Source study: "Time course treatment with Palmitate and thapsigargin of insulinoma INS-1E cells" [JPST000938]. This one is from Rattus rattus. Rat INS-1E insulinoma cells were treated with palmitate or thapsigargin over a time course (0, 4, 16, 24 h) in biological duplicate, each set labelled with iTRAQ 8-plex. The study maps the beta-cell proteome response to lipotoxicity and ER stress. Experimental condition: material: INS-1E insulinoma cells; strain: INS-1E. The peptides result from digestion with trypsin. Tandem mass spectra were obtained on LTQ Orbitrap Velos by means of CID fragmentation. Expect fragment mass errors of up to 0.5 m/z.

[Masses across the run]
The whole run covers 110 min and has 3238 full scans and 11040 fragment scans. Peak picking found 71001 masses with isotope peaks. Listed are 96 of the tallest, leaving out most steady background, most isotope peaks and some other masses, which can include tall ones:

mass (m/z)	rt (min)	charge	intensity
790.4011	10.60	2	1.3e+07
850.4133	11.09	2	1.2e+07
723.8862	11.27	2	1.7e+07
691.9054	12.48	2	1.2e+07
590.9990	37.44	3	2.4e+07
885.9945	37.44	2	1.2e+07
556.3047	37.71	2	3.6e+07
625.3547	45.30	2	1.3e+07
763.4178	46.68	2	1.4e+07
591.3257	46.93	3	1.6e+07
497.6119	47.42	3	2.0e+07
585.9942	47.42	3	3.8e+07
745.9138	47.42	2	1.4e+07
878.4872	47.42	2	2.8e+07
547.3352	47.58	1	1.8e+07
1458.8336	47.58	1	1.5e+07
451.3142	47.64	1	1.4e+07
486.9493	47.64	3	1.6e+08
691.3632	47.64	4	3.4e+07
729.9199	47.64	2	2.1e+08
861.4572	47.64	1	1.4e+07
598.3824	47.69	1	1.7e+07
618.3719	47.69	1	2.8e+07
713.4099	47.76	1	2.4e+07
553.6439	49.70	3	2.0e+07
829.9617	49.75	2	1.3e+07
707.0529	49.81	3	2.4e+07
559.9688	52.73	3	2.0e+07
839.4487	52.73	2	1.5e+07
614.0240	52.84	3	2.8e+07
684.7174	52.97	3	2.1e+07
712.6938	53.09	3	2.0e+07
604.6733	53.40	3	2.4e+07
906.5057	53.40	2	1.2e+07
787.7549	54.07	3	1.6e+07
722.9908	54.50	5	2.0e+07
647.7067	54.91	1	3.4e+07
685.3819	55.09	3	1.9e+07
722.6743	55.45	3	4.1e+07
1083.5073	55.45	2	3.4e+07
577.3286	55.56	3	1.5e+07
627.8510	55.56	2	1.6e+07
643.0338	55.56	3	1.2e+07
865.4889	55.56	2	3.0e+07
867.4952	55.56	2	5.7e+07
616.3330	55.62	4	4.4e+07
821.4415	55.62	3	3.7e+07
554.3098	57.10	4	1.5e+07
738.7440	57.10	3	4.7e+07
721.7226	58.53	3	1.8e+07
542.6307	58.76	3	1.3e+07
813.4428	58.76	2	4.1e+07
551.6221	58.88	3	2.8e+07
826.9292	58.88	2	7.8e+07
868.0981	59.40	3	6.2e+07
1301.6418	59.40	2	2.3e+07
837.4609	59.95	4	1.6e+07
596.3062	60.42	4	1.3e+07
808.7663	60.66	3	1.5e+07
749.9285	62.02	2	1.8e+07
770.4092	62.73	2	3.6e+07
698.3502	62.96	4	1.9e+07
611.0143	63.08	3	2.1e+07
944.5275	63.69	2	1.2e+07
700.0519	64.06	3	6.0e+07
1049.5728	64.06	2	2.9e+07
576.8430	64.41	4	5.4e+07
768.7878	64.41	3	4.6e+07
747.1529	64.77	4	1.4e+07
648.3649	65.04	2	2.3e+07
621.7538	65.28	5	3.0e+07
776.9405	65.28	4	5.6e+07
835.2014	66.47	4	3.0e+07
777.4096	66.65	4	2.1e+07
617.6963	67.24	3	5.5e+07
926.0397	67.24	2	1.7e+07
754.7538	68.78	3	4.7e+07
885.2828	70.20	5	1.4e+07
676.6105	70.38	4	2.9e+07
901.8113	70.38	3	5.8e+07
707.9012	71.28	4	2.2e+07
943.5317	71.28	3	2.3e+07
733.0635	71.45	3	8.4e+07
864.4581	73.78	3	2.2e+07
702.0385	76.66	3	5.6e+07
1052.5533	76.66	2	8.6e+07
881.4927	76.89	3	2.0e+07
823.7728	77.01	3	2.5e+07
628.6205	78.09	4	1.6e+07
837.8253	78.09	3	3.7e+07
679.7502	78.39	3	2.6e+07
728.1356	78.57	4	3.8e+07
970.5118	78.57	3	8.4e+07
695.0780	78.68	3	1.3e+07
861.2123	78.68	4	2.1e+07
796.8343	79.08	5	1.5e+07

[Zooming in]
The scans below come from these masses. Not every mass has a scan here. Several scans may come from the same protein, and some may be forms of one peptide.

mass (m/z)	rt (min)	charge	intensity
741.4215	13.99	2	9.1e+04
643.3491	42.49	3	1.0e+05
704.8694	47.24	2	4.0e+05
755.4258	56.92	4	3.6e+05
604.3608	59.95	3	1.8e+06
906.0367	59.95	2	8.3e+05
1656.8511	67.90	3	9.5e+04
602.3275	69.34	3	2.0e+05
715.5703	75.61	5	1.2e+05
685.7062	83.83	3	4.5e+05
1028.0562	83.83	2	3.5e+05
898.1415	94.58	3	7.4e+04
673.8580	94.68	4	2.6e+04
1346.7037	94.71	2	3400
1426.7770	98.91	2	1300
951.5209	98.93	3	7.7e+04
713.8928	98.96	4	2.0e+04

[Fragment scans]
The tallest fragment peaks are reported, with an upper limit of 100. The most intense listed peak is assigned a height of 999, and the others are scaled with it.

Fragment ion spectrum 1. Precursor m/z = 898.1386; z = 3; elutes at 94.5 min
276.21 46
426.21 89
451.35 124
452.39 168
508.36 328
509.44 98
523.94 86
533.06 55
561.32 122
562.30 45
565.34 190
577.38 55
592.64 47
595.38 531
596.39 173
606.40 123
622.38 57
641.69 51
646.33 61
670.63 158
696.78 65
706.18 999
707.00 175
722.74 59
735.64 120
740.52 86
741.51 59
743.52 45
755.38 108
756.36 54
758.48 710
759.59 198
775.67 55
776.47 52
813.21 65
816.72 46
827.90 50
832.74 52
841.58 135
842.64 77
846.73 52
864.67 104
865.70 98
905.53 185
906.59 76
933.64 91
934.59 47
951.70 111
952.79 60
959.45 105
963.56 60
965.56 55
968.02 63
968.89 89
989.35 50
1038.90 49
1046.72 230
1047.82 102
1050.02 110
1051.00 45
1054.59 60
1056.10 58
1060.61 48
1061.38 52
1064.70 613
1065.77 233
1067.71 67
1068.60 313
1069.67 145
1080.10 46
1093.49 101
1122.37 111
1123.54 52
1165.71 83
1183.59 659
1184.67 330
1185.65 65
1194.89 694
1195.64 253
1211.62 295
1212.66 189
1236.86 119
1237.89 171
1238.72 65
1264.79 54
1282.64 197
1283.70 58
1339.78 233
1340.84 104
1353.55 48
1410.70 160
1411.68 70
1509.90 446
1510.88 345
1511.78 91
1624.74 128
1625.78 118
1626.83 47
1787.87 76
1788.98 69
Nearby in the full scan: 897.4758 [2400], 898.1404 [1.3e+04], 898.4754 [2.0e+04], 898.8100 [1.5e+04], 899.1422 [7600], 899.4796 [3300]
What it could be:
1. (itraq8)-FIGLESIFQAVDYM(ox)YSGK(itraq8) - 0.99
Interpreted peaks: y1 at 451.35, y2 at 508.36, y3 at 595.38, y4 at 758.48, y5 at 905.53, y6 at 1068.60, y7 at 1183.59, y8 at 1282.64, y9 at 1353.55, b1 at 452.39, b2 at 565.34, b3 at 622.38, b4 at 735.64, b5 at 864.67, b6 at 951.70, b8 at 1211.62, b8++ at 606.40, b9 at 1339.78, b9++ at 670.63, b10 at 1410.70, b10++ at 706.18, b11 at 1509.90, b11++ at 755.38, b12++ at 813.21, b13 at 1787.87, b14++ at 968.02, b15++ at 1050.02, b16++ at 1093.49, y3-H2O at 577.38, y4-H2O at 740.52, b6-H2O at 933.64, b7-H2O at 1046.72, b7 or y16++ at 1064.70, y2 isotope at 509.44, y3 isotope at 596.39, y4 isotope at 759.59, y5 isotope at 906.59, b6-H2O isotope at 934.59, b6 isotope at 952.79, b7-H2O isotope at 1047.82, y6 isotope at 1069.67, y7 isotope at 1184.67, b8 isotope at 1212.66, y8 isotope at 1283.70, b9 isotope at 1340.84, b10 isotope at 1411.68, b11 isotope at 1510.88, b13 isotope at 1788.98

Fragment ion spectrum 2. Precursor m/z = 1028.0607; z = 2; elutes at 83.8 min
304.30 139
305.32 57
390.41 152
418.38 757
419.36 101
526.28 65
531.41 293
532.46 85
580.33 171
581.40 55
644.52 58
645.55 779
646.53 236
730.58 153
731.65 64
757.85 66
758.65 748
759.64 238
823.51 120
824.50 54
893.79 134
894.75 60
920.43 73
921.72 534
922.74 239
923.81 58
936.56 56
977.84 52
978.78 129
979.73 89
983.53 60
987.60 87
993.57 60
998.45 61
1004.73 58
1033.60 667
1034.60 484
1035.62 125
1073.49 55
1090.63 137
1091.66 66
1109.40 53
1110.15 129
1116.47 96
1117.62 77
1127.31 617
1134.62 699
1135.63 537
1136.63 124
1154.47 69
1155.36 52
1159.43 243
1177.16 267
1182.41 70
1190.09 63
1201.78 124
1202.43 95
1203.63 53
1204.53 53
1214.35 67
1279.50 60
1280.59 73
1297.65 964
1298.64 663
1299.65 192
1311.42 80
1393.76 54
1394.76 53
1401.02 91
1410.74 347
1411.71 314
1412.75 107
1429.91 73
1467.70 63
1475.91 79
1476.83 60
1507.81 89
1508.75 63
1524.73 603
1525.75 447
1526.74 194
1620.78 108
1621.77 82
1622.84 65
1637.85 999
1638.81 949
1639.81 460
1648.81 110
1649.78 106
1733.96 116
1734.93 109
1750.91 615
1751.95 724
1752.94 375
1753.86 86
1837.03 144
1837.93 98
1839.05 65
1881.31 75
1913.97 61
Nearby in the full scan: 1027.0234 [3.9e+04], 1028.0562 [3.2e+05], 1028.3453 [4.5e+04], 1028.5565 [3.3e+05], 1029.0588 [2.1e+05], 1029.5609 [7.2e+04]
What it could be:
1. (itraq8)-ILNLYTPLNEFEER - 0.90
Interpreted peaks: y2 at 304.30, y4 at 580.33, y6 at 823.51, y7 at 936.56, y8 at 1033.60, y9 at 1134.62, y10 at 1297.65, y11 at 1410.74, y12 at 1524.73, y13 at 1637.85, b1 at 418.38, b2 at 531.41, b3 at 645.55, b4 at 758.65, b5 at 921.72, b10 at 1475.91, b12 at 1751.95, y10-NH3 at 1280.59, y11-NH3 at 1393.76, y12-NH3 at 1507.81, y13-NH3 at 1620.78, b6-H2O at 1004.73, b12-H2O at 1733.96, a1 at 390.41, a4 at 730.58, b1 isotope at 419.36, b2 isotope at 532.46, y4 isotope at 581.40, b3 isotope at 646.53, b4 isotope at 759.64, y6 isotope at 824.50, b5 isotope at 922.74, y8 isotope at 1034.60, y9 isotope at 1135.63, y10 isotope at 1298.64, y11-NH3 isotope at 1394.76, y11 isotope at 1411.71, b10 isotope at 1476.83, y12-NH3 isotope at 1508.75, y12 isotope at 1525.75, y13-NH3 isotope at 1621.77, y13 isotope at 1638.81, b12-H2O isotope at 1734.93, b12 isotope at 1752.94

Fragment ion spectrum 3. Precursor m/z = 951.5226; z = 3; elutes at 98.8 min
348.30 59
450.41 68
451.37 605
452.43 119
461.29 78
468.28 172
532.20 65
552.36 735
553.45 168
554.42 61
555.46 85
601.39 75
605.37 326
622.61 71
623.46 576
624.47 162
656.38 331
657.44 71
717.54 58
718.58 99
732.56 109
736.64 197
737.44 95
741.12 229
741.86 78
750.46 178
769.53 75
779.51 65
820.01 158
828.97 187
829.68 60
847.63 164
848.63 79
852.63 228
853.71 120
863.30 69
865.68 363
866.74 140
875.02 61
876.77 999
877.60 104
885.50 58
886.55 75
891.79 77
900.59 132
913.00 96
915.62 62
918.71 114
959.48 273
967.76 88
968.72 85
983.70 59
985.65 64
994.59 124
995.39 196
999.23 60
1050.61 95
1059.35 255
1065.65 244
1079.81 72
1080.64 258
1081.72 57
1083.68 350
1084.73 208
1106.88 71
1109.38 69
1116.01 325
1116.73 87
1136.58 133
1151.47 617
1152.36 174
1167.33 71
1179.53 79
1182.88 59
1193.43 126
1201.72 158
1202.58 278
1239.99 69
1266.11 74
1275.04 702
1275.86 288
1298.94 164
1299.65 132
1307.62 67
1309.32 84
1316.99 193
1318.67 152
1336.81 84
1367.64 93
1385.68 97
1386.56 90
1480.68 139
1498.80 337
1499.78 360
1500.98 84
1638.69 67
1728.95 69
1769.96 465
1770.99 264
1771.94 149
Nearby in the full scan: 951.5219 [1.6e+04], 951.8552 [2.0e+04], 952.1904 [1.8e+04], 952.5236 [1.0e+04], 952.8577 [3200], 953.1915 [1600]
What it could be:
1. (itraq8)-YSTPVDIW(diox)SIGTIFAELATK(itraq8) - 0.90
Interpreted peaks: y1 at 451.37, y2 at 552.36, y3 at 623.46, y4 at 736.64, y5 at 865.68, y7 at 1083.68, y19++ at 1193.43, b1 at 468.28, b2 at 555.46, b3 at 656.38, b5 at 852.63, b7 at 1080.64, b9 at 1385.68, b10 at 1498.80, b12++ at 828.97, b13 at 1769.96, b13++ at 885.50, b14++ at 959.48, b15++ at 994.59, b16++ at 1059.35, b17++ at 1116.01, b18++ at 1151.47, b19++ at 1201.72, y4-H2O at 718.58, y5-H2O at 847.63, y7-H2O at 1065.65, y10-H2O at 1336.81, b9-H2O at 1367.64, b10-H2O++ at 741.12, b12-H2O++ at 820.01, b13-H2O++ at 876.77, b15-H2O++ at 985.65, y1 isotope at 452.43, y2 isotope at 553.45, y3 isotope at 624.47, b3 isotope at 657.44, b5 isotope at 853.71, y5 isotope at 866.74, b7 isotope at 1081.72, y7 isotope at 1084.73, b9 isotope at 1386.56, b10 isotope at 1499.78, b13 isotope at 1770.99

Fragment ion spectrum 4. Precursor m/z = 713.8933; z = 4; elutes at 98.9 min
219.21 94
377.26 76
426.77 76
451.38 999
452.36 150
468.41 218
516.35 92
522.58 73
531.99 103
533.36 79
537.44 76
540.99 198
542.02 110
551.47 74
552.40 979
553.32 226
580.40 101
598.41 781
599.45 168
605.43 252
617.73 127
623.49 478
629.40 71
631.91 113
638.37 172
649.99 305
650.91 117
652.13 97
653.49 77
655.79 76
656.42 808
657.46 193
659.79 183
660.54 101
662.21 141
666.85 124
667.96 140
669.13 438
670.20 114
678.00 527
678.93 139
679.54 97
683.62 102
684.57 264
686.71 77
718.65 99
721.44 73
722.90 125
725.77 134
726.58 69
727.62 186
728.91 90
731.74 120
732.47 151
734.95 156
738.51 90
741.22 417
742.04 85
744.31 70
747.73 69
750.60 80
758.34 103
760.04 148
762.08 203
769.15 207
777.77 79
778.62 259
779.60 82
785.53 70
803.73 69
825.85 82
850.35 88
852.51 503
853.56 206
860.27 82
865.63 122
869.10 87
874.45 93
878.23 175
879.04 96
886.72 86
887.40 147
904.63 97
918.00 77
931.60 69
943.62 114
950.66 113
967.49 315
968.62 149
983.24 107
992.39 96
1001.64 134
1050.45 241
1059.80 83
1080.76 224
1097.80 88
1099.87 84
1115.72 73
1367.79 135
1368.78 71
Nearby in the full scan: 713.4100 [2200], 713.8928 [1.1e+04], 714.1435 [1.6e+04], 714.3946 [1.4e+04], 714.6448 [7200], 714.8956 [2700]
Same neutral mass as scan 3, in a different charge state and at about the same time. The peaks in common include scan 3's b3, b5, b7, b17++, y1, y2, y3 and y5.
What it could be:
1. (itraq8)-YSTPVDIW(diox)SIGTIFAELATK(itraq8) - 0.85
Interpreted peaks: y1 at 451.38, y2 at 552.40, y3 at 623.49, y5 at 865.63, y10++ at 678.00, y14++ at 943.62, b1 at 468.41, b3 at 656.42, b4++ at 377.26, b5 at 852.51, b5++ at 426.77, b6 at 967.49, b7 at 1080.76, b17++ at 1115.72, y3-H2O at 605.43, y10-H2O++ at 669.13, b2-H2O at 537.44, b3-H2O at 638.37, b10-H2O++ at 741.22, y1 isotope at 452.36, y2 isotope at 553.32, b3 isotope at 657.46, b5 isotope at 853.56, b6 isotope at 968.62

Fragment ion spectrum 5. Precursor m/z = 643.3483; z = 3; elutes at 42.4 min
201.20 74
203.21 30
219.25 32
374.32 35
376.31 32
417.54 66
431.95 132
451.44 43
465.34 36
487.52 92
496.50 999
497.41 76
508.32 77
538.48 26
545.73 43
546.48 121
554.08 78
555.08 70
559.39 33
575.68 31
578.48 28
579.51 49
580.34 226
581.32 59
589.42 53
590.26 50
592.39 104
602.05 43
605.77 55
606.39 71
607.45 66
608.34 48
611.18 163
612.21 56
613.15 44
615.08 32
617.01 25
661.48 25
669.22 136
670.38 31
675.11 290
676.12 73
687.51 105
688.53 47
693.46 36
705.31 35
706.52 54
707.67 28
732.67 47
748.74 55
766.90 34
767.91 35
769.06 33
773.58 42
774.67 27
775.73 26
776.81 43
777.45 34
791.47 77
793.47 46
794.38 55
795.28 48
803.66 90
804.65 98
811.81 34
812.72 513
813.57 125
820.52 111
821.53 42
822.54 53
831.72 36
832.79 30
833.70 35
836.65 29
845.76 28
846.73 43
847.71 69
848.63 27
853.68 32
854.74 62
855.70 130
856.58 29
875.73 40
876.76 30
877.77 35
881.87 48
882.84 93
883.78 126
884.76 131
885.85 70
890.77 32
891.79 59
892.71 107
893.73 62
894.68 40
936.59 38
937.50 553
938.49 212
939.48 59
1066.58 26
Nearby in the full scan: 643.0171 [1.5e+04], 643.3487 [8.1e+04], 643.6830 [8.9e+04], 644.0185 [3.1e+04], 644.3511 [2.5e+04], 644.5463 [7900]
What it could be:
1. (itraq8)-C(cam)DLEDERVVGK(itraq8) - 0.99
Interpreted peaks: y1 at 451.44, y2 at 508.32, y4 at 706.52, y5++ at 431.95, y6++ at 496.50, y9++ at 675.11, b1 at 465.34, b2 at 580.34, b3 at 693.46, b4 at 822.54, b5 at 937.50, b6 at 1066.58, y6-H2O++ at 487.52, b2 isotope at 581.32, y4 isotope at 707.67, b5 isotope at 938.49

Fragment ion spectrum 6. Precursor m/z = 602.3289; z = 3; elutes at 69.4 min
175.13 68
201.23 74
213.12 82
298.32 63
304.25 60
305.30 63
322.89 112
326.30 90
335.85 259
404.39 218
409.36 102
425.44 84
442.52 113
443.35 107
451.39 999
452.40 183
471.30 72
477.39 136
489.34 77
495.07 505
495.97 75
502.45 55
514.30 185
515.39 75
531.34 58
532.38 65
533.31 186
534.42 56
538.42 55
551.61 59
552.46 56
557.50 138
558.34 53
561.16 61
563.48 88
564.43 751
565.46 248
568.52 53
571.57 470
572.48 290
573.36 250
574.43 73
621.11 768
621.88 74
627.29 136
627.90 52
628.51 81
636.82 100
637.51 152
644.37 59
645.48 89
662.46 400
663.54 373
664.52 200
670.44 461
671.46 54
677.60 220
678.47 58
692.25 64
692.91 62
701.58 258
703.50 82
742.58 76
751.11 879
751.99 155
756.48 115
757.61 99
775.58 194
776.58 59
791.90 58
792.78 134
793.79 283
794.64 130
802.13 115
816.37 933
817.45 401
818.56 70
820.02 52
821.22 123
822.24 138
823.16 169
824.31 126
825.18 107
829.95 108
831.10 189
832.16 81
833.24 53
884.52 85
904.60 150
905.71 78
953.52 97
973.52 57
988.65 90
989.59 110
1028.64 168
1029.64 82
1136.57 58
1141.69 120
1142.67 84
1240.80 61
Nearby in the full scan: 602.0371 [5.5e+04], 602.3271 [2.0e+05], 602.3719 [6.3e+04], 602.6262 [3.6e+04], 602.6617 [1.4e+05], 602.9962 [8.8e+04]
What it could be:
1. (itraq8)-VEELEQELARER - 0.99
Interpreted peaks: y1 at 175.13, y2 at 304.25, y4 at 531.34, y7++ at 451.39, y10++ at 636.82, y11++ at 701.58, b1 at 404.39, b2 at 533.31, b3 at 662.46, b4 at 775.58, b5 at 904.60, b11++ at 816.37, y4-NH3 at 514.30, b2 isotope at 534.42, b4 isotope at 776.58, b5 isotope at 905.71

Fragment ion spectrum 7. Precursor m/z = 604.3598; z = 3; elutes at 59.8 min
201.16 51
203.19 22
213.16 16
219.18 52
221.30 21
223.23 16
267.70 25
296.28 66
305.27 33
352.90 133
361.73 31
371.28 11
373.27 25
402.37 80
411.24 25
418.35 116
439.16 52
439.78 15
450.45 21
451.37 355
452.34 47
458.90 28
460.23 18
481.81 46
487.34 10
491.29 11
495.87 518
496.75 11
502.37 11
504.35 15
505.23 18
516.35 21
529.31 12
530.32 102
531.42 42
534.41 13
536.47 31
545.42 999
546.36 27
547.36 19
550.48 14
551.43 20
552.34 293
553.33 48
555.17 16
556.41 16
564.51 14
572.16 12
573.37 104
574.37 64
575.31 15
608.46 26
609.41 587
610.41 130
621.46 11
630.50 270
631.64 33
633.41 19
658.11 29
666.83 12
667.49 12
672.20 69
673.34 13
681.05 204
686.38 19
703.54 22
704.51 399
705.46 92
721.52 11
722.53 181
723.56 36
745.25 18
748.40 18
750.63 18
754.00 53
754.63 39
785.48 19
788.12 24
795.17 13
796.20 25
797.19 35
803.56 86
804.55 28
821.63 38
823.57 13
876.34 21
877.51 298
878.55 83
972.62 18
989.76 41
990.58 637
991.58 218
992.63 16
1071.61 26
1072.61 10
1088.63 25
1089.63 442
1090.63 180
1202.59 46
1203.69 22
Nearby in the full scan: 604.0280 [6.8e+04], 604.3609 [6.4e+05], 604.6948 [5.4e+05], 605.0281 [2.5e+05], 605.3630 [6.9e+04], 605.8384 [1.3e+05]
What it could be:
1. (itraq8)-LSQDEIVLGTK(itraq8) - 0.99
Interpreted peaks: y1 at 451.37, y2 at 552.34, y3 at 609.41, y3++ at 305.27, y4 at 722.53, y5 at 821.63, y5++ at 411.24, b1 at 418.35, b5 at 877.51, b6 at 990.58, b6++ at 495.87, b7 at 1089.63, b7++ at 545.42, b8 at 1202.59, b9++ at 630.50, b10++ at 681.05, y4-H2O at 704.51, y5-H2O at 803.56, y5-H2O++ at 402.37, y6-H2O++ at 458.90, b7-H2O at 1071.61, b7-H2O++ at 536.47, y1 isotope at 452.34, y2 isotope at 553.33, y3 isotope at 610.41, y4 isotope at 723.56, b5 isotope at 878.55, b6 isotope at 991.58, b7-H2O isotope at 1072.61, b7 isotope at 1090.63, b8 isotope at 1203.69

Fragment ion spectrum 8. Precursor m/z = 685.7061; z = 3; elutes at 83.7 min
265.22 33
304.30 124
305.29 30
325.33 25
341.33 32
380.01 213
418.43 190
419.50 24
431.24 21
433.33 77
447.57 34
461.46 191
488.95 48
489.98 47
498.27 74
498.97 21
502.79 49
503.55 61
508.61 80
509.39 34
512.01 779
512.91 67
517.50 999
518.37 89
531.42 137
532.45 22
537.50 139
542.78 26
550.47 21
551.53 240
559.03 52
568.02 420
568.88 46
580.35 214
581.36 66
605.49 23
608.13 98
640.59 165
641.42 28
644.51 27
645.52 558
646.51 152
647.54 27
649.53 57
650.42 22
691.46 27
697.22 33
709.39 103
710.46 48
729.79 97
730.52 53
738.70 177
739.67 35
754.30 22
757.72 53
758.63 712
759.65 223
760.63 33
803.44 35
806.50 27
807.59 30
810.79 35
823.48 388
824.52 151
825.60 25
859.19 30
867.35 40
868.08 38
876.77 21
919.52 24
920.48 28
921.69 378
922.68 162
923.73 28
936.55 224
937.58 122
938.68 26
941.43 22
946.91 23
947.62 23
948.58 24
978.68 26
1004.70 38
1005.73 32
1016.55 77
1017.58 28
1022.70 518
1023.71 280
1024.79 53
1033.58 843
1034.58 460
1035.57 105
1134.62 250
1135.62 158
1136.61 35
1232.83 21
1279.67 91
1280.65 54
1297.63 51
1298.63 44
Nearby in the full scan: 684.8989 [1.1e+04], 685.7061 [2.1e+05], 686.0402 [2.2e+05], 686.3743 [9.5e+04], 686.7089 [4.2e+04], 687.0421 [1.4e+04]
Same neutral mass as scan 2, at another charge and at about the same time. Recurring here: that scan's b5, y2, y4, y6, y7, y8, y9 and y10.
What it could be:
1. (itraq8)-ILNLYTPLNEFEER - 0.99
Interpreted peaks: y2 at 304.30, y3 at 433.33, y4 at 580.35, y5 at 709.39, y6 at 823.48, y7 at 936.55, y8 at 1033.58, y8++ at 517.50, y9 at 1134.62, y9++ at 568.02, y10 at 1297.63, y10++ at 649.53, b1 at 418.43, b2 at 531.42, b3 at 645.52, b4 at 758.63, b4++ at 380.01, b5 at 921.69, b5++ at 461.46, b6 at 1022.70, b6++ at 512.01, b8 at 1232.83, b10++ at 738.70, y10-H2O at 1279.67, y10-H2O++ at 640.59, b6-H2O at 1004.70, b7-H2O++ at 551.53, b8-H2O++ at 608.13, b10-H2O++ at 729.79, a2 at 503.55, b1 isotope at 419.50, b2 isotope at 532.45, y4 isotope at 581.36, b3 isotope at 646.51, y5 isotope at 710.46, b4 isotope at 759.65, y6 isotope at 824.52, b5 isotope at 922.68, y7 isotope at 937.58, b6 isotope at 1023.71, y8 isotope at 1034.58, y9 isotope at 1135.62, y10 isotope at 1298.63

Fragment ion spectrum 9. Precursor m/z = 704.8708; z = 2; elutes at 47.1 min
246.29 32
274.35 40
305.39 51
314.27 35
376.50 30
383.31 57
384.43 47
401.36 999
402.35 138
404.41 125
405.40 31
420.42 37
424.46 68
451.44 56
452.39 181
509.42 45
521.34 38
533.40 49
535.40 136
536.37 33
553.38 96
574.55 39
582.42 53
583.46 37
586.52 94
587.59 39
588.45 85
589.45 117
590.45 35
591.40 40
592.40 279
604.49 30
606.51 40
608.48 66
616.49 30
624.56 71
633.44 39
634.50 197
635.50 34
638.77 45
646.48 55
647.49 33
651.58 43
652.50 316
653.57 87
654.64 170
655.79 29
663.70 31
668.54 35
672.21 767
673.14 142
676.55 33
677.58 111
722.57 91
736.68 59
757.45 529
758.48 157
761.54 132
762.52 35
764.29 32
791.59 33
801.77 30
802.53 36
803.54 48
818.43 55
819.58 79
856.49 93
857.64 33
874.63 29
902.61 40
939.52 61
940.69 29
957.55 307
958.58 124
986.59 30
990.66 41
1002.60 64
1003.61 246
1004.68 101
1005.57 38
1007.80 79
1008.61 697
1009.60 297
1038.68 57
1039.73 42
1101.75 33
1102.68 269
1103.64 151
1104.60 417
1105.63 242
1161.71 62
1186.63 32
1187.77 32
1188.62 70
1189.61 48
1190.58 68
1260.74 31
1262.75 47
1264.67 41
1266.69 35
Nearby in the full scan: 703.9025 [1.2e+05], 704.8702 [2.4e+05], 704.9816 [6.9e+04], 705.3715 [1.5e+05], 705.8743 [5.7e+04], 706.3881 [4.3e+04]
What it could be:
1. (itraq8)-FTVPGSDPER - 0.99
Interpreted peaks: y3 at 401.36, y7 at 757.45, y8 at 856.49, y9 at 957.55, b1 at 452.39, b2 at 553.38, b3 at 652.50, b7 at 1008.61, y3-H2O at 383.31, y9-H2O at 939.52, b2-H2O at 535.40, b3-H2O at 634.50, b7-H2O at 990.66, a1 at 424.46, a3 at 624.56, y3 isotope at 402.35, b2-H2O isotope at 536.37, b3 isotope at 653.57, y7 isotope at 758.48, y8 isotope at 857.64, y9-H2O isotope at 940.69, y9 isotope at 958.58, b7 isotope at 1009.60

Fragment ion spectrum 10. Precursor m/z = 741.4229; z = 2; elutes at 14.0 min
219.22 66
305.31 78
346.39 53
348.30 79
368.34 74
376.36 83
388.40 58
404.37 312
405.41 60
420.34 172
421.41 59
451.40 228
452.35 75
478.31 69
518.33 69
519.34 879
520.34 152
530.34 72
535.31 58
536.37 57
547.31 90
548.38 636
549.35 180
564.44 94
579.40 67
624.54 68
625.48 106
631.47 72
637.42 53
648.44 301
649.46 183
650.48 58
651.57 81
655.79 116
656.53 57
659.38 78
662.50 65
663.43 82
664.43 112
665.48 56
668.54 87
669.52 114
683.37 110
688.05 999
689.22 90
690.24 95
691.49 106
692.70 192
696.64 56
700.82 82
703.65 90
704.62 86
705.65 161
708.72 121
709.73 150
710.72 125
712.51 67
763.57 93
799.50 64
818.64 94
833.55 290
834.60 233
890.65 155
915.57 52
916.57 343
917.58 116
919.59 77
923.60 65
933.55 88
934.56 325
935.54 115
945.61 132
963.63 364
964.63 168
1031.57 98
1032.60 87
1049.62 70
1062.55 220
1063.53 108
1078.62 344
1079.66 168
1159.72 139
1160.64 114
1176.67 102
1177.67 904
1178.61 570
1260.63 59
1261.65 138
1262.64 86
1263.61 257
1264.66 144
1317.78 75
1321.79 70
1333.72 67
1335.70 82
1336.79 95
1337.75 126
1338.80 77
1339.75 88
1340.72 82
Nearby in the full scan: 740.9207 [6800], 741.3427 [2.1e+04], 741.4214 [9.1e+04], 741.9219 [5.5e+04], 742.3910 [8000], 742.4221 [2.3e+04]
What it could be:
1. (itraq8)-VDEANTPK(itraq8) - 0.99
Interpreted peaks: y1 at 451.40, y2 at 548.38, y3 at 649.46, y4 at 763.57, y5 at 834.60, y6 at 963.63, y7 at 1078.62, b1 at 404.37, b2 at 519.34, b3 at 648.44, b5 at 833.55, b6 at 934.56, b7 at 1031.57, y2-H2O at 530.34, y3-H2O at 631.47, y6-H2O at 945.61, b6-H2O at 916.57, a1 at 376.36, a4 at 691.49, b1 isotope at 405.41, y1 isotope at 452.35, b2 isotope at 520.34, y2 isotope at 549.35, y3 isotope at 650.48, b6-H2O isotope at 917.58, b6 isotope at 935.54, y6 isotope at 964.63, y7 isotope at 1079.66

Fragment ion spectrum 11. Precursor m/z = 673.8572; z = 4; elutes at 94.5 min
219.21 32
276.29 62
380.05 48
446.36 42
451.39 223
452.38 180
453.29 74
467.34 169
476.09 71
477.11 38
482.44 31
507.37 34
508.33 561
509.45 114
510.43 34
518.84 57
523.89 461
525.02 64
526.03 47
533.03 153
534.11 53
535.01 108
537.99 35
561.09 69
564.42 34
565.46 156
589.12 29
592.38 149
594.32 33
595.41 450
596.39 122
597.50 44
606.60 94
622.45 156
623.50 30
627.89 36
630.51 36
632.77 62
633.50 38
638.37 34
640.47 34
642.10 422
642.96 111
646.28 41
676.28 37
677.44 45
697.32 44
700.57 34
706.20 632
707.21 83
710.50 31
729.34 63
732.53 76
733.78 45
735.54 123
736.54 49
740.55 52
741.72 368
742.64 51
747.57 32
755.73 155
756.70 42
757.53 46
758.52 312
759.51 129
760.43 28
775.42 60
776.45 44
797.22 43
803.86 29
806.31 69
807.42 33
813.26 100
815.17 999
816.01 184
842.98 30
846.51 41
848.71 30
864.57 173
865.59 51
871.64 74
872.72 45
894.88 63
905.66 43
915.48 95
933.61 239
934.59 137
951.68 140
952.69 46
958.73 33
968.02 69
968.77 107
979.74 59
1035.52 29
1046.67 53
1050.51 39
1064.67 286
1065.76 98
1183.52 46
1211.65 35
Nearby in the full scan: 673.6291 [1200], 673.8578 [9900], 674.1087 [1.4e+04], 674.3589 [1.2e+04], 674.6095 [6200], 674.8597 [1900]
Same neutral mass as scan 1, in a different charge state and at about the same time. Recurring here: scan 1's b10++, b11++, b12++, b14++, y1, y2, y3 and y4.
What it could be:
1. (itraq8)-FIGLESIFQAVDYM(ox)YSGK(itraq8) - 0.99
Interpreted peaks: y1 at 451.39, y2 at 508.33, y3 at 595.41, y4 at 758.52, y6++ at 535.01, y7++ at 592.38, y8++ at 642.10, y9++ at 677.44, y10++ at 741.72, y11++ at 815.17, y12++ at 871.64, y14++ at 979.74, b2 at 565.46, b3 at 622.45, b4 at 735.54, b5 at 864.57, b6 at 951.68, b7++ at 533.03, b8++ at 606.60, b10++ at 706.20, b11++ at 755.73, b12++ at 813.26, b14++ at 968.02, b6-H2O at 933.61, b7-H2O at 1046.67, b7 or y16++ at 1064.67, y2 isotope at 509.45, y3 isotope at 596.39, b3 isotope at 623.50, b4 isotope at 736.54, y4 isotope at 759.51, b5 isotope at 865.59, b6-H2O isotope at 934.59, b6 isotope at 952.69

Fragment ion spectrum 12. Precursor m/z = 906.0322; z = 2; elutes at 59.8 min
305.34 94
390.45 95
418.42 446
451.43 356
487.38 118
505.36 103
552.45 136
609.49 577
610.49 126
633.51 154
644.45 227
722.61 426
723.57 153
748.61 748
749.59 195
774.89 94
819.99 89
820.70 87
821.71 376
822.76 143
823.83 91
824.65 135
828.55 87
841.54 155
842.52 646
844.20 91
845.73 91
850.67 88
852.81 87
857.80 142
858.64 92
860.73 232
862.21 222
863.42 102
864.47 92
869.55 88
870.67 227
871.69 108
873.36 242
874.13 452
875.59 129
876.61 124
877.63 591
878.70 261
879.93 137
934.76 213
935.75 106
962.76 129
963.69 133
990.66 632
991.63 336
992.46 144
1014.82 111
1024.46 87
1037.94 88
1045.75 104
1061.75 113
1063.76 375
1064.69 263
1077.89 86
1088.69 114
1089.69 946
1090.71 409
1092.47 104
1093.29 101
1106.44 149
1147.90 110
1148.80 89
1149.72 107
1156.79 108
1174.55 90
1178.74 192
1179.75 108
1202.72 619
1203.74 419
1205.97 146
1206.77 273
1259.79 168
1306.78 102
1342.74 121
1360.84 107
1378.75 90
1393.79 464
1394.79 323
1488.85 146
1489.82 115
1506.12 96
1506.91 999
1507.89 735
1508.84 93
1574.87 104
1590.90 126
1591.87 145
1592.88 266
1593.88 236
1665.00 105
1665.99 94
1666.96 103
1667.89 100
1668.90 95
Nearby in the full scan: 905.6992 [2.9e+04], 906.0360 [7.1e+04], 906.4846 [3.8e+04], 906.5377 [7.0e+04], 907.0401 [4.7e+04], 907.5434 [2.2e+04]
The same neutral mass as scan 7, at another charge and at about the same time. The peaks in common include scan 7's b6, b7, b8, y1, y2, y3, y4 and y5.
What it could be:
1. (itraq8)-LSQDEIVLGTK(itraq8) - 0.90
Interpreted peaks: y1 at 451.43, y2 at 552.45, y3 at 609.49, y4 at 722.61, y5 at 821.71, y6 at 934.76, y7 at 1063.76, y8 at 1178.74, y9 at 1306.78, y10 at 1393.79, b1 at 418.42, b2 at 505.36, b3 at 633.51, b4 at 748.61, b5 at 877.63, b6 at 990.66, b7 at 1089.69, b8 at 1202.72, b9 at 1259.79, b10 at 1360.84, y7-H2O at 1045.75, b2-H2O at 487.38, a1 at 390.45, a7 at 1061.75, y3 isotope at 610.49, y4 isotope at 723.57, b4 isotope at 749.59, y5 isotope at 822.76, b5 isotope at 878.70, y6 isotope at 935.75, b6 isotope at 991.63, y7 isotope at 1064.69, b7 isotope at 1090.71, y8 isotope at 1179.75, b8 isotope at 1203.74, y10 isotope at 1394.79

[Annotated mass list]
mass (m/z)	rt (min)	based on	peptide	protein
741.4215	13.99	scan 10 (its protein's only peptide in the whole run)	(itraq8)-VDEANTPK(itraq8)	Ksr2 (rests on one peptide)
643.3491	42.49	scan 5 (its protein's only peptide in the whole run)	(itraq8)-C(cam)DLEDERVVGK(itraq8)	Rap1a (or a close relative) (rests on one peptide)
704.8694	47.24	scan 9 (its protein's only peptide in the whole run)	(itraq8)-FTVPGSDPER	C9h2orf69 (rests on one peptide)
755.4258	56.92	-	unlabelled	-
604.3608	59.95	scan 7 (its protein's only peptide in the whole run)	(itraq8)-LSQDEIVLGTK(itraq8)	Klc2 (rests on one peptide)
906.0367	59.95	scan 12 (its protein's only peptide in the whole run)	(itraq8)-LSQDEIVLGTK(itraq8)	Klc2 (rests on one peptide)
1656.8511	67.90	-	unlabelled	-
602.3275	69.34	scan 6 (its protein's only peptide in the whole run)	(itraq8)-VEELEQELARER	Uba5 (rests on one peptide)
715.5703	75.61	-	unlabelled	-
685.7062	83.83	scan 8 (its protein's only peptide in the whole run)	(itraq8)-ILNLYTPLNEFEER	Myo5b (rests on one peptide)
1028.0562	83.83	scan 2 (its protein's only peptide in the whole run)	(itraq8)-ILNLYTPLNEFEER	Myo5b (rests on one peptide)
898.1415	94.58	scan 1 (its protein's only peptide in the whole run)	(itraq8)-FIGLESIFQAVDYM(ox)YSGK(itraq8)	Ptgr3 (rests on one peptide)
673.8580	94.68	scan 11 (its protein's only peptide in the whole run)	(itraq8)-FIGLESIFQAVDYM(ox)YSGK(itraq8)	Ptgr3 (rests on one peptide)
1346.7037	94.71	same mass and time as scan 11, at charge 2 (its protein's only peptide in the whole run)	(itraq8)-FIGLESIFQAVDYM(ox)YSGK(itraq8)	Ptgr3 (rests on one peptide)
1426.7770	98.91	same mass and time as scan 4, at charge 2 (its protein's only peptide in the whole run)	(itraq8)-YSTPVDIW(diox)SIGTIFAELATK(itraq8)	Cdk1 (rests on one peptide)
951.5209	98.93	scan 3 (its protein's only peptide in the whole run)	(itraq8)-YSTPVDIW(diox)SIGTIFAELATK(itraq8)	Cdk1 (rests on one peptide)
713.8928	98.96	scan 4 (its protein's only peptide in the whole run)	(itraq8)-YSTPVDIW(diox)SIGTIFAELATK(itraq8)	Cdk1 (rests on one peptide)